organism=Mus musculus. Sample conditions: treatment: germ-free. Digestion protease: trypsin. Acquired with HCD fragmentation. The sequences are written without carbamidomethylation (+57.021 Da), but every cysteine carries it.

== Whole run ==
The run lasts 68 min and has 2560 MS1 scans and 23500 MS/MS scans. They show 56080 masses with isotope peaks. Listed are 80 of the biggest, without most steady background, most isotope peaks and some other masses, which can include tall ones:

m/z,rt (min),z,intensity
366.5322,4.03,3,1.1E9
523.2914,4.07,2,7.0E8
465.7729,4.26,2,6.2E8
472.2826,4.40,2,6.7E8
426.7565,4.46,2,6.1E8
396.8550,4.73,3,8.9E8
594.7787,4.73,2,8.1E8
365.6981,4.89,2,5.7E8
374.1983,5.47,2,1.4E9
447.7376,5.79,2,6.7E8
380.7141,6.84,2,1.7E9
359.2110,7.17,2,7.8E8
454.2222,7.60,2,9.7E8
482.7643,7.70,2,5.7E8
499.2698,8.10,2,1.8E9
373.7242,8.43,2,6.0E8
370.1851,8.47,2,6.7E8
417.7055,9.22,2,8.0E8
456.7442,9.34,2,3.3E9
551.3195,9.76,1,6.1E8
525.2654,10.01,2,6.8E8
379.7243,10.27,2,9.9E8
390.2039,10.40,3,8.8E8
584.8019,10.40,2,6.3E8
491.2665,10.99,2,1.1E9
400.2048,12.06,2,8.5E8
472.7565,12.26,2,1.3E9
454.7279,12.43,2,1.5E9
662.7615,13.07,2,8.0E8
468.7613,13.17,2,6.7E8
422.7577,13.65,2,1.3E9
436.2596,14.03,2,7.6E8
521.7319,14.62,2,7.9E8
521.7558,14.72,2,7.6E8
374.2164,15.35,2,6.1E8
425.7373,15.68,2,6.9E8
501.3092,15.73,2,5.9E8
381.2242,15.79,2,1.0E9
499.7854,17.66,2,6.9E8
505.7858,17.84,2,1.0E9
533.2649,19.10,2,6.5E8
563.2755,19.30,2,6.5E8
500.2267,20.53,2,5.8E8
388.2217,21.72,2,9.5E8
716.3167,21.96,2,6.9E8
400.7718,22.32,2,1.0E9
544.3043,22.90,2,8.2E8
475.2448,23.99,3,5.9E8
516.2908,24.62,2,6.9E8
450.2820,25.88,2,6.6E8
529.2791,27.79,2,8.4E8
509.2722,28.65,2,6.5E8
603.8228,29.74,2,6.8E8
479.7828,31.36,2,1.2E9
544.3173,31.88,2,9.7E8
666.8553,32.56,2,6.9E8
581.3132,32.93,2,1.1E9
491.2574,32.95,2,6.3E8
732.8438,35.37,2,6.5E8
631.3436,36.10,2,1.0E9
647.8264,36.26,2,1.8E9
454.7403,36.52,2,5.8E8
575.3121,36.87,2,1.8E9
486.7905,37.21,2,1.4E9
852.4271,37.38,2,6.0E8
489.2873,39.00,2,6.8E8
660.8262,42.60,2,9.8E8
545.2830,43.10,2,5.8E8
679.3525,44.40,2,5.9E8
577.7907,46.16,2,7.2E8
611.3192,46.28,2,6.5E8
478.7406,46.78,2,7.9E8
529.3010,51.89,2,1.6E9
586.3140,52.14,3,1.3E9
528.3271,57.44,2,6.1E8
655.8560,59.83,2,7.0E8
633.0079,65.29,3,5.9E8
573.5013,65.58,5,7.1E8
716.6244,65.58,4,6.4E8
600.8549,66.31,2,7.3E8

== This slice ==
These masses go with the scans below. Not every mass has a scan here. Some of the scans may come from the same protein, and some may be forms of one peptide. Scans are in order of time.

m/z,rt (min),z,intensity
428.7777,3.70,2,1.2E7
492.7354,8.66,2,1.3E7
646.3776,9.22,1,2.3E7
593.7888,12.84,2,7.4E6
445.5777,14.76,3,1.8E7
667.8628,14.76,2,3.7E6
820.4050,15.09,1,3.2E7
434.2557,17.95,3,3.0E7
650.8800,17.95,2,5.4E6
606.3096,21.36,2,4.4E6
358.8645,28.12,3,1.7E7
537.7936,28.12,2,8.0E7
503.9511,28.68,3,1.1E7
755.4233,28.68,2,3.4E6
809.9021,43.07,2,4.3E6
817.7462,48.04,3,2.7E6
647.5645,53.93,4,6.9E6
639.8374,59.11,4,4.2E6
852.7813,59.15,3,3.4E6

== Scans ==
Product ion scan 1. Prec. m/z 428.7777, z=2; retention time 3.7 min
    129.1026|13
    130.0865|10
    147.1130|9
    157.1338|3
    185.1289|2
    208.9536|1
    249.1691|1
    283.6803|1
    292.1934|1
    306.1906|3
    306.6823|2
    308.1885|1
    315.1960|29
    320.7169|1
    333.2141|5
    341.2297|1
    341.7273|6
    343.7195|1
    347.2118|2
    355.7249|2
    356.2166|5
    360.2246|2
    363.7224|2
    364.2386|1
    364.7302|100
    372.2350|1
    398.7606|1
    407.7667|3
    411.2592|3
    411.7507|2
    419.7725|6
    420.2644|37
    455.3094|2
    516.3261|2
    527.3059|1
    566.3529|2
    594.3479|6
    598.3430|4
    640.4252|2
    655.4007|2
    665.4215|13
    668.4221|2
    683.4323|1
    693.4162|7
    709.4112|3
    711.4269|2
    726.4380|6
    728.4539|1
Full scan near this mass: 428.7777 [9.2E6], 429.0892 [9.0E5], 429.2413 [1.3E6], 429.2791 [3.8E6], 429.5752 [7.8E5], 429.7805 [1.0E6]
Interpretation: LARRGGVK
Certainty: very high
Interpreted peaks:
* 129.1026 = y1-H2O
* 130.0865 = y1-NH3
* 147.1130 = y1
* 157.1338 = a2
* 185.1289 = b2
* 249.1691 = b4²⁺
* 306.1906 = b6²⁺
* 341.2297 = b3
* 347.2118 = b7-NH3²⁺
* 355.7249 = b7²⁺
* 360.2246 = y4
* 363.7224 = y7-NH3²⁺
* 372.2350 = y7²⁺
* 419.7725 = precursor-H2O²⁺
* 420.2644 = precursor-NH3²⁺
* 516.3261 = y5
* 594.3479 = b6-NH3
* 655.4007 = y6-NH3
* 693.4162 = b7-NH3
* 726.4380 = y7-NH3

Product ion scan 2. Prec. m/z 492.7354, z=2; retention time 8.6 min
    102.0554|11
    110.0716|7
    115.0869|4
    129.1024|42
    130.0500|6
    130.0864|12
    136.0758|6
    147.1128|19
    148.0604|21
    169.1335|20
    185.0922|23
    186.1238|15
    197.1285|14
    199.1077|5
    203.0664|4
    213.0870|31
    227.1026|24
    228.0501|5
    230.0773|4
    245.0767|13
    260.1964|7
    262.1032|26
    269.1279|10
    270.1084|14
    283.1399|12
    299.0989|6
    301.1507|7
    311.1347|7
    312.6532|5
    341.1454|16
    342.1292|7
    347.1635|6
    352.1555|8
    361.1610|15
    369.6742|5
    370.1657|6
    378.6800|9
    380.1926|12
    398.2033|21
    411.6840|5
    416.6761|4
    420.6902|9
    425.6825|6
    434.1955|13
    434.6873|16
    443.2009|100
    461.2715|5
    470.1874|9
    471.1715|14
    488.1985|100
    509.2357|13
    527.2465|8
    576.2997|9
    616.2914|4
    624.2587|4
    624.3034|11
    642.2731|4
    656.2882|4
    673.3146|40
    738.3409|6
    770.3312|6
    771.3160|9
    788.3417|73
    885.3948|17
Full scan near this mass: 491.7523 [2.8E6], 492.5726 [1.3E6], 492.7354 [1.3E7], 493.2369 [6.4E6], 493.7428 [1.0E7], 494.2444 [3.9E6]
Interpretation: VPDGKPENE
Certainty: very high
Interpreted peaks:
* 102.0554 = imm E
* 130.0500 = y1-H2O
* 148.0604 = y1
* 169.1335 = a2
* 185.0922 = internal PD-CO
* 186.1238 = internal GK
* 197.1285 = b2
* 199.1077 = internal PE-CO
* 213.0870 = internal PD
* 227.1026 = internal PE
* 245.0767 = y2-NH3
* 262.1032 = y2
* 270.1084 = internal PDG
* 301.1507 = internal DGK
* 341.1454 = internal PEN
* 398.2033 = internal PDGK
* 434.1955 = y8-H2O²⁺
* 434.6873 = y8-NH3²⁺
* 443.2009 = y8²⁺
* 470.1874 = y4-H2O
* 471.1715 = y4-NH3
* 488.1985 = y4
* 616.2914 = y5
* 656.2882 = y6-NH3
* 673.3146 = y6
* 770.3312 = y7-H2O
* 771.3160 = y7-NH3
* 788.3417 = y7
* 885.3948 = y8

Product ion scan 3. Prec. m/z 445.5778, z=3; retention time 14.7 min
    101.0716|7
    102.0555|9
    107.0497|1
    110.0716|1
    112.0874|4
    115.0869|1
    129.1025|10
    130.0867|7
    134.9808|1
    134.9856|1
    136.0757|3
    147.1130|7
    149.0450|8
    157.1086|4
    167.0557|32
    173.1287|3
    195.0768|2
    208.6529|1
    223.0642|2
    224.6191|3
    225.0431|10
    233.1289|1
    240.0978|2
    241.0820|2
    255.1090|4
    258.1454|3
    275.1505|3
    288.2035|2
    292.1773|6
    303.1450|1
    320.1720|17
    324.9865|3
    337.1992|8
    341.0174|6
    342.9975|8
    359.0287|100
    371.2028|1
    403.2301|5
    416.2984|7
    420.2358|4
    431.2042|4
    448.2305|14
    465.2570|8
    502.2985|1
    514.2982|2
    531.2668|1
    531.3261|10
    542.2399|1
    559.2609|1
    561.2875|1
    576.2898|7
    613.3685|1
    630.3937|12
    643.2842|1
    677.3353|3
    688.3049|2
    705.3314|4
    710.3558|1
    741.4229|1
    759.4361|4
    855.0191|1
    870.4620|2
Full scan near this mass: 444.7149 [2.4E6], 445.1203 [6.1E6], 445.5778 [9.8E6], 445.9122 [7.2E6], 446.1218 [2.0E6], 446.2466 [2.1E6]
Interpretation: RYQQEVDRIK
Certainty: very high
Interpreted peaks:
* 101.0716 = imm Q
* 102.0555 = imm E
* 112.0874 = imm R-NH3
* 129.1025 = y1-H2O
* 130.0867 = y1-NH3
* 136.0757 = imm Y
* 147.1130 = y1
* 208.6529 = y3²⁺
* 224.6191 = b3²⁺
* 292.1773 = a2
* 303.1450 = b2-NH3
* 320.1720 = b2
* 371.2028 = internal VDR
* 416.2984 = y3
* 420.2358 = a3
* 431.2042 = b3-NH3
* 448.2305 = b3
* 514.2982 = y4-NH3
* 531.3261 = y4
* 559.2609 = b4-NH3
* 576.2898 = b4
* 613.3685 = y5-NH3
* 630.3937 = y5
* 677.3353 = a5
* 688.3049 = b5-NH3
* 705.3314 = b5
* 741.4229 = y6-H2O
* 759.4361 = y6
* 870.4620 = y7-NH3

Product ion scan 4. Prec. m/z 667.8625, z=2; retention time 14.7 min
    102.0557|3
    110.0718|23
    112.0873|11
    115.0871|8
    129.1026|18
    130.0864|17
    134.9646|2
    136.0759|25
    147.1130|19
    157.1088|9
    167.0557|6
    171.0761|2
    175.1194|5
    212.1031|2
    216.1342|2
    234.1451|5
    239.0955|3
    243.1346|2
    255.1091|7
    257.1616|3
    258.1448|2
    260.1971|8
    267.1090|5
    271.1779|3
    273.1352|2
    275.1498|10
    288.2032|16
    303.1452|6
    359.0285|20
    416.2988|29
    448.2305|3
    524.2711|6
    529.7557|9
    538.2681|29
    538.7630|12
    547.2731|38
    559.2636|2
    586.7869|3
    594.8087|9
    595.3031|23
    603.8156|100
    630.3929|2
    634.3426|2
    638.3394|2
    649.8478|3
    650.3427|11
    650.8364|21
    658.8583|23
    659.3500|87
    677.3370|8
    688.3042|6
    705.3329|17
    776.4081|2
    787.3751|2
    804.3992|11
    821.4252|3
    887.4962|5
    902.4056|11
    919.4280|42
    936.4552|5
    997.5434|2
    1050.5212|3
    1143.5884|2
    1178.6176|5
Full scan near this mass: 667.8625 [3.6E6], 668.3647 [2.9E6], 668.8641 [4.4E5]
The same neutral mass as scan 3, in a different charge state and at about the same time. Shared peaks include scan 3's b3, b5, y1, y3 and y5.
Interpretation: RYQQEVDRIK
Certainty: very high
Interpreted peaks:
* 102.0557 = imm E
* 112.0873 = imm R-NH3
* 129.1026 = y1-H2O
* 130.0864 = y1-NH3
* 136.0759 = imm Y
* 147.1130 = y1
* 260.1971 = y2
* 303.1452 = b2-NH3
* 416.2988 = y3
* 448.2305 = b3
* 529.7557 = b8-NH3²⁺
* 538.2681 = b8²⁺
* 559.2636 = b4-NH3
* 594.8087 = b9²⁺
* 630.3929 = y5
* 658.8583 = precursor-H2O²⁺
* 659.3500 = precursor-NH3²⁺
* 677.3370 = a5
* 688.3042 = b5-NH3
* 705.3329 = b5
* 776.4081 = a6
* 787.3751 = b6-NH3
* 804.3992 = b6
* 887.4962 = y7
* 902.4056 = b7-NH3
* 919.4280 = b7
* 997.5434 = y8-H2O
* 1178.6176 = y9

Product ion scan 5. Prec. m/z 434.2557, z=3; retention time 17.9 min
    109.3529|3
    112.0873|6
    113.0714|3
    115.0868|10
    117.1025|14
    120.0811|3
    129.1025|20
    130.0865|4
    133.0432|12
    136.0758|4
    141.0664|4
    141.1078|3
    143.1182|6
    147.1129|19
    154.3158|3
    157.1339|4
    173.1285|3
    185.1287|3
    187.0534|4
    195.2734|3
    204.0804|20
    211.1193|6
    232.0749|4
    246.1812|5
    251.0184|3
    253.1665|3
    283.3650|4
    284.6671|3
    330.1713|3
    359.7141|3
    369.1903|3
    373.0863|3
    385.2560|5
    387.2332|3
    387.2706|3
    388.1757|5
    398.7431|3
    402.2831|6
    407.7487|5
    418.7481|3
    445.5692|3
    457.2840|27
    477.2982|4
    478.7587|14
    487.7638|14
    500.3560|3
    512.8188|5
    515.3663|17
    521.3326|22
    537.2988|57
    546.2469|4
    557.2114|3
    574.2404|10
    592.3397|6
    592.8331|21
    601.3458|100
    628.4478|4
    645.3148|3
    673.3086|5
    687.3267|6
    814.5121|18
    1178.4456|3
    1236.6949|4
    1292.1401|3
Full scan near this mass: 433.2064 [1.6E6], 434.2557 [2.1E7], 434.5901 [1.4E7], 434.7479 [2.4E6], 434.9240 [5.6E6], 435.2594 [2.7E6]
Interpretation: VCARGEIIRVK
Certainty: very high
Interpreted peaks:
* 112.0873 = imm R-NH3
* 129.1025 = y1-H2O
* 130.0865 = y1-NH3
* 133.0432 = imm C(cam)
* 147.1129 = y1
* 204.0804 = internal CA-CO
* 232.0749 = internal CA
* 246.1812 = y2
* 385.2560 = y3-NH3
* 388.1757 = internal CAR
* 402.2831 = y3
* 477.2982 = y8-NH3²⁺
* 512.8188 = y9-NH3²⁺
* 515.3663 = y4
* 521.3326 = y9²⁺
* 592.3397 = y10-H2O²⁺
* 592.8331 = y10-NH3²⁺
* 601.3458 = y10²⁺
* 628.4478 = y5
* 645.3148 = a6
* 673.3086 = b6
* 814.5121 = y7

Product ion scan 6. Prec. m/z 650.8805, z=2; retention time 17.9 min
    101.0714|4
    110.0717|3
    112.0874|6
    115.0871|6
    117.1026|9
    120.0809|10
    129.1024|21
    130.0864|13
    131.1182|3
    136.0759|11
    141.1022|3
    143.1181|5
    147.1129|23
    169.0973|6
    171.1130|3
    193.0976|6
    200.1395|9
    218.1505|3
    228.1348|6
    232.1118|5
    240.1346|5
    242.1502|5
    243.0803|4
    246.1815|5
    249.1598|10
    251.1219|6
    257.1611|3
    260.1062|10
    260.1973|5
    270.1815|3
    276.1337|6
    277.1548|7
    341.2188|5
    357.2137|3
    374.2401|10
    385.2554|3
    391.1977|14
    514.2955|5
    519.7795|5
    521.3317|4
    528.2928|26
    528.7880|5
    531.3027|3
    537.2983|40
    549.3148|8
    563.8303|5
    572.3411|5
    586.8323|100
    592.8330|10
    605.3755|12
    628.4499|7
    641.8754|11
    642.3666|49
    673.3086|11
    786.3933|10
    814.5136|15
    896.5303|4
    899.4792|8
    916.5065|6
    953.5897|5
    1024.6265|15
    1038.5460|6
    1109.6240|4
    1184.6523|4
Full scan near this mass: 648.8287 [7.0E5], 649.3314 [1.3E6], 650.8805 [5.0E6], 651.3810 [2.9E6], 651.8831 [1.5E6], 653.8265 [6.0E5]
The same neutral mass as scan 5, at another charge and at about the same time. Recurring here: that scan's b6, y1, y2, y5, y7 and y9²⁺.
Interpretation: VCARGEIIRVK
Certainty: very high
Interpreted peaks:
* 112.0874 = imm R-NH3
* 129.1024 = y1-H2O
* 130.0864 = y1-NH3
* 147.1129 = y1
* 232.1118 = a2
* 246.1815 = y2
* 260.1062 = b2
* 385.2554 = y3-NH3
* 519.7795 = b9-NH3²⁺
* 521.3317 = y9²⁺
* 528.2928 = b9²⁺
* 592.8330 = y10-NH3²⁺
* 628.4499 = y5
* 641.8754 = precursor-H2O²⁺
* 642.3666 = precursor-NH3²⁺
* 673.3086 = b6
* 786.3933 = b7
* 814.5136 = y7
* 899.4792 = b8
* 953.5897 = y8-NH3
* 1024.6265 = y9-NH3
* 1038.5460 = b9-NH3
* 1184.6523 = y10-NH3

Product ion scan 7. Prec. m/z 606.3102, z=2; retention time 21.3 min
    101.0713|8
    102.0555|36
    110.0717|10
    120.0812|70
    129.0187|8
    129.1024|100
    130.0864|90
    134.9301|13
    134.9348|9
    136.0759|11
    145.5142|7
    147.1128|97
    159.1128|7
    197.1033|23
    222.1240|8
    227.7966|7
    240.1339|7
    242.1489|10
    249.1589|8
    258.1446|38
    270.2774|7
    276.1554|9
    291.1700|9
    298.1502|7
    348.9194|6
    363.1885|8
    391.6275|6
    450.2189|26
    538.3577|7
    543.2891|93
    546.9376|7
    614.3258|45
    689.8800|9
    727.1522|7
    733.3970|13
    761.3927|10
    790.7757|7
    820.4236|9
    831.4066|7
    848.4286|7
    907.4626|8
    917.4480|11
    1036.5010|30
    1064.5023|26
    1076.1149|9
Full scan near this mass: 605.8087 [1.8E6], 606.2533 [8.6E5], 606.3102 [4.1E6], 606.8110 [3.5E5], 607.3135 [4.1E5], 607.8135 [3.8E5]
Interpretation: GRTLDAFSSEK selected as M+1
Certainty: very high
Interpreted peaks:
* 102.0555 = imm E
* 120.0812 = imm F
* 129.1024 = y1-H2O
* 130.0864 = y1-NH3
* 147.1128 = y1
* 197.1033 = b2-NH3
* 258.1446 = y2-H2O
* 276.1554 = y2
* 298.1502 = b3-NH3
* 363.1885 = y3
* 450.2189 = y4
* 543.2891 = b5
* 614.3258 = b6
* 733.3970 = a7
* 761.3927 = b7
* 831.4066 = b8-NH3
* 848.4286 = b8
* 917.4480 = b9-H2O
* 1036.5010 = a10
* 1064.5023 = b10

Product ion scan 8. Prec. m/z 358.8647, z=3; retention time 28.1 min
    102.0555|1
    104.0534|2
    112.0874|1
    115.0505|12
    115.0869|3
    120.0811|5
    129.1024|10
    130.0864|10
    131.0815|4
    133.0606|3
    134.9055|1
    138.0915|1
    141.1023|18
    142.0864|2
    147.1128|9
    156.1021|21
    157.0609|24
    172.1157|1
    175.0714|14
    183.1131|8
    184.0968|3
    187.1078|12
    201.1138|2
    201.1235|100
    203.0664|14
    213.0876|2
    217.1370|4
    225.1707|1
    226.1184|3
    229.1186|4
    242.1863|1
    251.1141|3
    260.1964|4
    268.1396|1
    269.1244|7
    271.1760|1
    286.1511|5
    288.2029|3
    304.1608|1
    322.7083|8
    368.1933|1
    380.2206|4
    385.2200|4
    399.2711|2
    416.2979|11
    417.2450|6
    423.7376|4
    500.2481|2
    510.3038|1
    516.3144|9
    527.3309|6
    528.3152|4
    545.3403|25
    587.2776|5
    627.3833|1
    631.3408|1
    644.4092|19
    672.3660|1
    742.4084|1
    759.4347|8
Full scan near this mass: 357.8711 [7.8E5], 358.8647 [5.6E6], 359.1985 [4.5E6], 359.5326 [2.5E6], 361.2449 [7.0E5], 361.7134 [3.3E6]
Interpretation: DISDVERLK
Certainty: very high
Interpreted peaks:
* 102.0555 = imm E
* 112.0874 = imm R-NH3
* 129.1024 = y1-H2O
* 130.0864 = y1-NH3
* 147.1128 = y1
* 175.0714 = internal SD-CO
* 201.1235 = a2
* 203.0664 = internal SD
* 229.1186 = b2
* 242.1863 = y2-H2O
* 260.1964 = y2
* 268.1396 = internal ER-H2O
* 286.1511 = internal ER
* 322.7083 = y5²⁺
* 380.2206 = y6²⁺
* 385.2200 = internal VER
* 399.2711 = y3-NH3
* 416.2979 = y3
* 423.7376 = y7²⁺
* 500.2481 = internal DVER
* 527.3309 = y4-H2O
* 528.3152 = y4-NH3
* 545.3403 = y4
* 627.3833 = y5-NH3
* 644.4092 = y5
* 742.4084 = y6-NH3
* 759.4347 = y6

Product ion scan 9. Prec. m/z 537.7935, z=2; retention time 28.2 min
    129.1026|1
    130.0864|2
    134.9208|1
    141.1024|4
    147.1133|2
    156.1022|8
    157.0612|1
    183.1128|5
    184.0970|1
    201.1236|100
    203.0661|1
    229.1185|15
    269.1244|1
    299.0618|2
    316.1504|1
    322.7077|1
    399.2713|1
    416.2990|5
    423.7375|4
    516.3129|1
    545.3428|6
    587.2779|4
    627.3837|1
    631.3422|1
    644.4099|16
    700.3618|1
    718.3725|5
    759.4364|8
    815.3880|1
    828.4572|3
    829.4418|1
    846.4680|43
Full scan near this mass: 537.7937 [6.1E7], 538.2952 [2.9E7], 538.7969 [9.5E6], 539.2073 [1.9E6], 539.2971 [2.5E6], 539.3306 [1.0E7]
Same neutral mass as scan 8, in a different charge state and at about the same time. Shared peaks include scan 8's b2, y1, y3, y4, y5, y5²⁺, y6 and y7²⁺.
Interpretation: DISDVERLK
Certainty: very high
Interpreted peaks:
* 129.1026 = y1-H2O
* 130.0864 = y1-NH3
* 147.1133 = y1
* 201.1236 = a2
* 203.0661 = internal SD
* 229.1185 = b2
* 316.1504 = b3
* 322.7077 = y5²⁺
* 399.2713 = y3-NH3
* 416.2990 = y3
* 423.7375 = y7²⁺
* 545.3428 = y4
* 627.3837 = y5-NH3
* 644.4099 = y5
* 759.4364 = y6
* 815.3880 = b7
* 828.4572 = y7-H2O
* 829.4418 = y7-NH3
* 846.4680 = y7

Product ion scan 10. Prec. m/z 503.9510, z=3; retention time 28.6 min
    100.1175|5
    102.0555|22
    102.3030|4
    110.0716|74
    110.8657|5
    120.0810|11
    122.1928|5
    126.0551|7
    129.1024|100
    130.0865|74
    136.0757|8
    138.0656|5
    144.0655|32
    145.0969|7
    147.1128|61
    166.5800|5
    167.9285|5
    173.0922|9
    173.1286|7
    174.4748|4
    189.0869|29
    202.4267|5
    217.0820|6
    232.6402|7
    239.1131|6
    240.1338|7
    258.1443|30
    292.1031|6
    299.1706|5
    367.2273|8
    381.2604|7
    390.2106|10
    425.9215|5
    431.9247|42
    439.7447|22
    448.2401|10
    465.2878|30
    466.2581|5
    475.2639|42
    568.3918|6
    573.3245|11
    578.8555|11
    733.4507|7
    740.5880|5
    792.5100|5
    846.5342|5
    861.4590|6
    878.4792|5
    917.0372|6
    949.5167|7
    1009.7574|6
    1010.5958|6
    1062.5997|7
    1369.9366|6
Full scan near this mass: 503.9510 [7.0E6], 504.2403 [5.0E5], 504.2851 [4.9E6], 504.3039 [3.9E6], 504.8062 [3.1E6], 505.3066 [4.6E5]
Interpretation: DTHGLRVVAITAEK
Certainty: very high
Interpreted peaks:
* 102.0555 = imm E
* 110.0716 = imm H
* 129.1024 = y1-H2O
* 130.0865 = y1-NH3
* 145.0969 = internal TA-CO
* 147.1128 = y1
* 173.0922 = internal TA
* 189.0869 = a2
* 217.0820 = b2
* 239.1131 = internal TH
* 258.1443 = y2-H2O
* 390.2106 = b7²⁺
* 431.9247 = y12³⁺
* 439.7447 = b8²⁺
* 448.2401 = y4
* 466.2581 = b9-H2O²⁺
* 475.2639 = b9²⁺
* 573.3245 = b11-H2O²⁺
* 578.8555 = y11²⁺
* 861.4590 = b8-NH3
* 878.4792 = b8
* 949.5167 = b9
* 1062.5997 = b10

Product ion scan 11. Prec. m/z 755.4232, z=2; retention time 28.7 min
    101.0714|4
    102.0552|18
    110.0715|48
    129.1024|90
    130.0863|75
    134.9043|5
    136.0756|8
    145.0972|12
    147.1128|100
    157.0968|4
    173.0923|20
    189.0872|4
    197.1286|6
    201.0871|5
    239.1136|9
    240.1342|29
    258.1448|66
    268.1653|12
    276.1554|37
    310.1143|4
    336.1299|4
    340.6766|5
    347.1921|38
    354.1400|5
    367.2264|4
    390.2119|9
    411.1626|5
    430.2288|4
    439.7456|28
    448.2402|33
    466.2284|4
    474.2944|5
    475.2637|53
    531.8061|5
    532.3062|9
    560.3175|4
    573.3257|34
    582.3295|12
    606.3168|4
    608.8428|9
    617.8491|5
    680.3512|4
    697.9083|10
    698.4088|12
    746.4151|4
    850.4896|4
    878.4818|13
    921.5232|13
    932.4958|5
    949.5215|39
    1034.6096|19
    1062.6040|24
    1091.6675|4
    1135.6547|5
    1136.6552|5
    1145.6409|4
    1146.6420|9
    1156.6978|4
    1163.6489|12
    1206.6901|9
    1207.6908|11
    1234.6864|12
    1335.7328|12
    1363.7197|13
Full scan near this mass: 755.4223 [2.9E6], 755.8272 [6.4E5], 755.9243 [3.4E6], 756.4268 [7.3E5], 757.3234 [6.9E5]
The same neutral mass as scan 10, at another charge and at about the same time. The peaks in common include scan 10's b7²⁺, b8, b8²⁺, b9, b9²⁺, b10, y1 and y4.
Interpretation: DTHGLRVVAITAEK
Certainty: very high
Interpreted peaks:
* 102.0552 = imm E
* 110.0715 = imm H
* 129.1024 = y1-H2O
* 130.0863 = y1-NH3
* 145.0972 = internal TA-CO
* 147.1128 = y1
* 173.0923 = internal TA
* 189.0872 = a2
* 201.0871 = internal AE
* 239.1136 = internal TH
* 258.1448 = y2-H2O
* 276.1554 = y2
* 336.1299 = b3-H2O
* 347.1921 = y3
* 354.1400 = b3
* 390.2119 = b7²⁺
* 411.1626 = b4
* 430.2288 = y4-H2O
* 439.7456 = b8²⁺
* 448.2402 = y4
* 475.2637 = b9²⁺
* 531.8061 = b10²⁺
* 573.3257 = b11-H2O²⁺
* 582.3295 = b11²⁺
* 608.8428 = b12-H2O²⁺
* 617.8491 = b12²⁺
* 680.3512 = b6
* 697.9083 = y13²⁺
* 698.4088 = y13²⁺ M+1
* 746.4151 = precursor-H2O²⁺
* 850.4896 = a8
* 878.4818 = b8
* 921.5232 = a9
* 932.4958 = b9-NH3
* 949.5215 = b9
* 1034.6096 = a10
* 1062.6040 = b10
* 1135.6547 = a11
* 1136.6552 = a11 M+1
* 1145.6409 = b11-H2O
* 1156.6978 = y11
* 1163.6489 = b11
* 1206.6901 = a12
* 1207.6908 = a12 M+1
* 1234.6864 = b12
* 1335.7328 = a13
* 1363.7197 = b13

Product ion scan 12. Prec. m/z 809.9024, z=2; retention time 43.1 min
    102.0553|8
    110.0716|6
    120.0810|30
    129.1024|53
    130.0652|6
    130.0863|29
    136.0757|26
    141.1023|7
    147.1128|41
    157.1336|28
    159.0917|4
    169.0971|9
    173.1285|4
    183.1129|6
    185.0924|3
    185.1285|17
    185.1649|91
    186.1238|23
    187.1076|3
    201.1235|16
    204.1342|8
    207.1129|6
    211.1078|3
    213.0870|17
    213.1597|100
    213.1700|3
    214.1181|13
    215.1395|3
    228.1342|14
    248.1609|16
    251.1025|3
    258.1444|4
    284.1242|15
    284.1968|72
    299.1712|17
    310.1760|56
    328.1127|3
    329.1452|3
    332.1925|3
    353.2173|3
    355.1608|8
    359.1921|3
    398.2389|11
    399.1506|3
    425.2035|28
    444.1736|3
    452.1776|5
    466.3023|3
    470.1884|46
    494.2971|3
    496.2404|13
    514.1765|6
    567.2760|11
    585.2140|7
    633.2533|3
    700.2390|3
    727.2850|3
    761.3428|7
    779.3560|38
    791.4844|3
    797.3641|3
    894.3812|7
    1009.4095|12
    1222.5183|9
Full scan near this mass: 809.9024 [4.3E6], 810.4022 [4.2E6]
Interpretation: VIAINVDDPDAAN(deam)YK
Certainty: very high
Interpreted peaks:
* 129.1024 = y1-H2O
* 130.0863 = y1-NH3
* 136.0757 = imm Y
* 147.1128 = y1
* 157.1336 = internal IA-CO
* 185.0924 = internal DP-CO
* 185.1285 = internal IA
* 185.1649 = a2
* 186.1238 = internal NV-CO
* 213.0870 = internal DP
* 213.1597 = b2
* 214.1181 = internal NV
* 228.1342 = internal IN
* 284.1242 = internal PDA
* 284.1968 = b3
* 299.1712 = internal AIN
* 310.1760 = y2
* 328.1127 = internal DDP
* 329.1452 = internal NVD
* 355.1608 = internal PDAA
* 398.2389 = internal AINV
* 399.1506 = internal DPDA
* 425.2035 = y3
* 444.1736 = internal NVDD
* 470.1884 = internal PDAAN(deam)
* 494.2971 = b5-NH3
* 496.2404 = y4
* 567.2760 = y5
* 633.2533 = internal PDAAN(deam)Y
* 761.3428 = y7-H2O
* 779.3560 = y7
* 894.3812 = y8
* 1009.4095 = y9
* 1222.5183 = y11

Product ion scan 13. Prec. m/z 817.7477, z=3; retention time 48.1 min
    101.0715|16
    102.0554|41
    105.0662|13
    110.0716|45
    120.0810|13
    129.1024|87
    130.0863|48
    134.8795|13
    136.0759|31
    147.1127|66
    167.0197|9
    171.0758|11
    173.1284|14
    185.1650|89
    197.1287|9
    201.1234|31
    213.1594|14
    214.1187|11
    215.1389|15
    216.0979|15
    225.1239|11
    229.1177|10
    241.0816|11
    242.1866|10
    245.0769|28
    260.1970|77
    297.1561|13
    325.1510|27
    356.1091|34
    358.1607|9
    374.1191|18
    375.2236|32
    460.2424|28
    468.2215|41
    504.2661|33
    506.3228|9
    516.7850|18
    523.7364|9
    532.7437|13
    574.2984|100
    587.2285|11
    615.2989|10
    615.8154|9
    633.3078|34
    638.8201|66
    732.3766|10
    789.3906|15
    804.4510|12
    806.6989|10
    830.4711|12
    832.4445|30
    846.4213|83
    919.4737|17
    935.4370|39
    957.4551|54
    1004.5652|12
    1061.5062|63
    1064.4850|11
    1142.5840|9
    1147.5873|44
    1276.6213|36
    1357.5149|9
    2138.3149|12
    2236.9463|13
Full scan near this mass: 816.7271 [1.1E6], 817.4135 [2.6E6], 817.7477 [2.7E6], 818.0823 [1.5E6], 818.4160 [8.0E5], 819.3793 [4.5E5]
Interpretation: IVHRYYSLDELSQGGVEEDLK selected as M+1
Certainty: very high
Interpreted peaks:
* 101.0715 = imm Q
* 102.0554 = imm E
* 110.0716 = imm H
* 129.1024 = y1-H2O
* 130.0863 = y1-NH3
* 136.0759 = imm Y
* 147.1127 = y1
* 173.1284 = internal SL-CO
* 185.1650 = a2
* 201.1234 = internal SL
* 213.1594 = b2
* 214.1187 = internal GGV
* 216.0979 = internal SQ
* 229.1177 = internal LD
* 242.1866 = y2-H2O
* 245.0769 = internal DE
* 260.1970 = y2
* 356.1091 = internal EED-H2O
* 358.1607 = internal LDE
* 374.1191 = internal EED
* 375.2236 = y3
* 460.2424 = b7²⁺
* 504.2661 = y4
* 506.3228 = b4
* 516.7850 = b8²⁺
* 574.2984 = b9²⁺
* 615.2989 = y5-H2O
* 633.3078 = y5
* 638.8201 = b10²⁺
* 732.3766 = y6
* 789.3906 = y7
* 804.4510 = a6
* 832.4445 = b6
* 846.4213 = y8
* 919.4737 = b7
* 957.4551 = y9-NH3
* 1061.5062 = y10
* 1147.5873 = b9
* 1276.6213 = b10

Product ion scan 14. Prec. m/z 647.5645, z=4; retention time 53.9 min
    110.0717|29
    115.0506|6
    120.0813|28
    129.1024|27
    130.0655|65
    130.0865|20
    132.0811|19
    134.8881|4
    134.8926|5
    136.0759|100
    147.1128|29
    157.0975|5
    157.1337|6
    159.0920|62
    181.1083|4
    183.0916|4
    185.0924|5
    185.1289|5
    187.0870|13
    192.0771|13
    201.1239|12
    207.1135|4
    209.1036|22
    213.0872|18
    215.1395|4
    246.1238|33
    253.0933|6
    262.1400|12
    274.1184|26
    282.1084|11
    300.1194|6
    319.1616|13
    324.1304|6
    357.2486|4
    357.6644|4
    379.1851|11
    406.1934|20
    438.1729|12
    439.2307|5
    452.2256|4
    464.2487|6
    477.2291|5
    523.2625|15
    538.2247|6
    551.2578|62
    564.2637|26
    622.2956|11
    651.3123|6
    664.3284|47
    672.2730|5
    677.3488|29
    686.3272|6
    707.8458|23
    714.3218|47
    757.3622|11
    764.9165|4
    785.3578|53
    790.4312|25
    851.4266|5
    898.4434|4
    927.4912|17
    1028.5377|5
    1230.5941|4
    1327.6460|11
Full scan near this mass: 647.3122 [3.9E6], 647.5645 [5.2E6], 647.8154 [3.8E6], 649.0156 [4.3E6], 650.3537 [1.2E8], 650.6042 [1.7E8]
Interpretation: no reliable match

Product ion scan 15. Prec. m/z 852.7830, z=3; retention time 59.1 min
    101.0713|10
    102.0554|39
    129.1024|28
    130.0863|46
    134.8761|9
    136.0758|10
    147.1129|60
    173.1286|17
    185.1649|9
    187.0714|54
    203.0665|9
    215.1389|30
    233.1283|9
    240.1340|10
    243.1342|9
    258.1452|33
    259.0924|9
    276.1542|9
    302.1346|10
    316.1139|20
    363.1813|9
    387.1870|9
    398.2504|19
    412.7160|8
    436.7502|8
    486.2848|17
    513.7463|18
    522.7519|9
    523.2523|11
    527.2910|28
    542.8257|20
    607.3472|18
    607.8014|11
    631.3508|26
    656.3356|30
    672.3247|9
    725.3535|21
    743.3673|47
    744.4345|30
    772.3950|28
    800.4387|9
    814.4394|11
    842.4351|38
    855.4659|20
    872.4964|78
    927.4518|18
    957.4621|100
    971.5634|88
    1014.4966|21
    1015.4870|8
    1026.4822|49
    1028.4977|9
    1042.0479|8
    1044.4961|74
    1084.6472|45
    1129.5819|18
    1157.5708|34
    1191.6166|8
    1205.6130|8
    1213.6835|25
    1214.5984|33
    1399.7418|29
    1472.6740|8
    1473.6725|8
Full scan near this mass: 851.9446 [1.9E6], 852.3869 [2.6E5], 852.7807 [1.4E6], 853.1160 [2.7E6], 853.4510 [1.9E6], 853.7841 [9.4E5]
Interpretation: RQLEESVDSLGEELVQLRAQEK
Certainty: very high
Interpreted peaks:
* 101.0713 = imm Q
* 102.0554 = imm E
* 129.1024 = y1-H2O
* 130.0863 = y1-NH3
* 147.1129 = y1
* 187.0714 = internal GE
* 203.0665 = internal DS
* 215.1389 = internal LE-CO
* 243.1342 = internal LE
* 258.1452 = y2-H2O
* 259.0924 = internal EE
* 276.1542 = y2
* 302.1346 = internal SVD
* 316.1139 = internal GEE
* 363.1813 = b6-H2O²⁺
* 387.1870 = y3-NH3
* 398.2504 = b3
* 412.7160 = b7-H2O²⁺
* 436.7502 = y7²⁺
* 486.2848 = y8²⁺
* 513.7463 = b9-H2O²⁺
* 522.7519 = b9²⁺
* 523.2523 = b9²⁺ M+1
* 527.2910 = b4
* 542.8257 = y9²⁺
* 607.3472 = y10²⁺
* 607.8014 = b11²⁺
* 631.3508 = y5
* 656.3356 = b5
* 672.3247 = b12²⁺
* 725.3535 = b6-H2O
* 743.3673 = b6
* 744.4345 = y6
* 800.4387 = y14²⁺
* 814.4394 = a7
* 842.4351 = b7
* 855.4659 = y7-NH3
* 872.4964 = y7
* 957.4621 = b8
* 971.5634 = y8
* 1026.4822 = b9-H2O
* 1044.4961 = b9
* 1084.6472 = y9
* 1129.5819 = a10
* 1157.5708 = b10
* 1191.6166 = y21-H2O²⁺
* 1205.6130 = b21²⁺
* 1213.6835 = y10
* 1214.5984 = b11
* 1399.7418 = y12
* 1472.6740 = b13
* 1473.6725 = b13 M+1

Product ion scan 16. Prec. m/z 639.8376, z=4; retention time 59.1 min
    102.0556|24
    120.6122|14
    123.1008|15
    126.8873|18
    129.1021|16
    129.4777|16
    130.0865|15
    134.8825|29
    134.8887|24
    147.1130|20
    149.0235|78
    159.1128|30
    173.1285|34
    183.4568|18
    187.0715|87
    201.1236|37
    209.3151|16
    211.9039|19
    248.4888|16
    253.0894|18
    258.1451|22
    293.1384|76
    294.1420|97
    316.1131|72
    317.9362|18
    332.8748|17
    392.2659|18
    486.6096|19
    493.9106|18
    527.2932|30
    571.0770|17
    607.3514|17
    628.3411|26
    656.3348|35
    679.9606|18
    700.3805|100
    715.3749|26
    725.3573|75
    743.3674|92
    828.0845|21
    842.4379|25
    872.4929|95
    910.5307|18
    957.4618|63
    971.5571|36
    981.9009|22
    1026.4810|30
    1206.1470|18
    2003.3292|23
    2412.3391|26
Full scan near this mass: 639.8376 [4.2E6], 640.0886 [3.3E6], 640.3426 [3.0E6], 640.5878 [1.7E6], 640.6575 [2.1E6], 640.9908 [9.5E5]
The same neutral mass as scan 15, in a different charge state and at about the same time. Recurring here: that scan's b5, b6, b7, b8, y1, y7, y8 and y10²⁺.
Interpretation: RQLEESVDSLGEELVQLRAQEK
Certainty: high
Interpreted peaks:
* 102.0556 = imm E
* 129.1021 = y1-H2O
* 130.0865 = y1-NH3
* 147.1130 = y1
* 258.1451 = y2-H2O
* 316.1131 = internal GEE
* 527.2932 = b4
* 607.3514 = y10²⁺
* 628.3411 = a5
* 656.3348 = b5
* 700.3805 = y12²⁺
* 715.3749 = a6
* 725.3573 = b6-H2O
* 743.3674 = b6
* 842.4379 = b7
* 872.4929 = y7
* 957.4618 = b8
* 971.5571 = y8
* 1026.4810 = b9-H2O

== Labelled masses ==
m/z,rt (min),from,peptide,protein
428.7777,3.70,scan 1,LARRGGVK,H4c1
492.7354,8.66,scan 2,VPDGKPENE,Ppa1
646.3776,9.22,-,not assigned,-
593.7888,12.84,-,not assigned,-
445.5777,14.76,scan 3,RYQQEVDRIK,Kif5b (or a close relative)
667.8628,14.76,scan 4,RYQQEVDRIK,Kif5b (or a close relative)
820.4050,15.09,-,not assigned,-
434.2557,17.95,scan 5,VCARGEIIRVK,Ppa1
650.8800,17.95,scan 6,VCARGEIIRVK,Ppa1
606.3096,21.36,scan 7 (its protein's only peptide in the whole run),GRTLDAFSSEK selected as M+1,Cpped1 (rests on one peptide)
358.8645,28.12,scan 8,DISDVERLK,Ppa1
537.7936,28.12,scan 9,DISDVERLK,Ppa1
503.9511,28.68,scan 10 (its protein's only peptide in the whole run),DTHGLRVVAITAEK,Cpped1 (rests on one peptide)
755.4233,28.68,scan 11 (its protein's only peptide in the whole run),DTHGLRVVAITAEK,Cpped1 (rests on one peptide)
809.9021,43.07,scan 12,VIAINVDDPDAAN(deam)YK,Ppa1
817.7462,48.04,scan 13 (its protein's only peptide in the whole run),IVHRYYSLDELSQGGVEEDLK selected as M+1,Cpped1 (rests on one peptide)
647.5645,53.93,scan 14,not assigned,-
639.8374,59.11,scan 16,RQLEESVDSLGEELVQLRAQEK,Kif5b
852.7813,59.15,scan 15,RQLEESVDSLGEELVQLRAQEK,Kif5b

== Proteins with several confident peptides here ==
- Scans 2, 5, 6, 8, 9 and 12: 4 peptides of Inorganic pyrophosphatase (Ppa1, Q9D819). These scans cover residues 129-139, 156-179 and 195-203 of its 289 residues.
- Scans 3, 4, 15 and 16: 2 peptides of Kinesin-1 heavy chain (Kif5b, Q61768). These scans cover residues 658-679 and 894-903 of its 963 residues. 1 of the peptides could also come from a close relative.
- Scans 7, 10, 11 and 13: 3 peptides of Serine/threonine-protein phosphatase CPPED1 (Cpped1, Q8BFS6). These scans cover residues 15-25 and 273-307 of its 312 residues.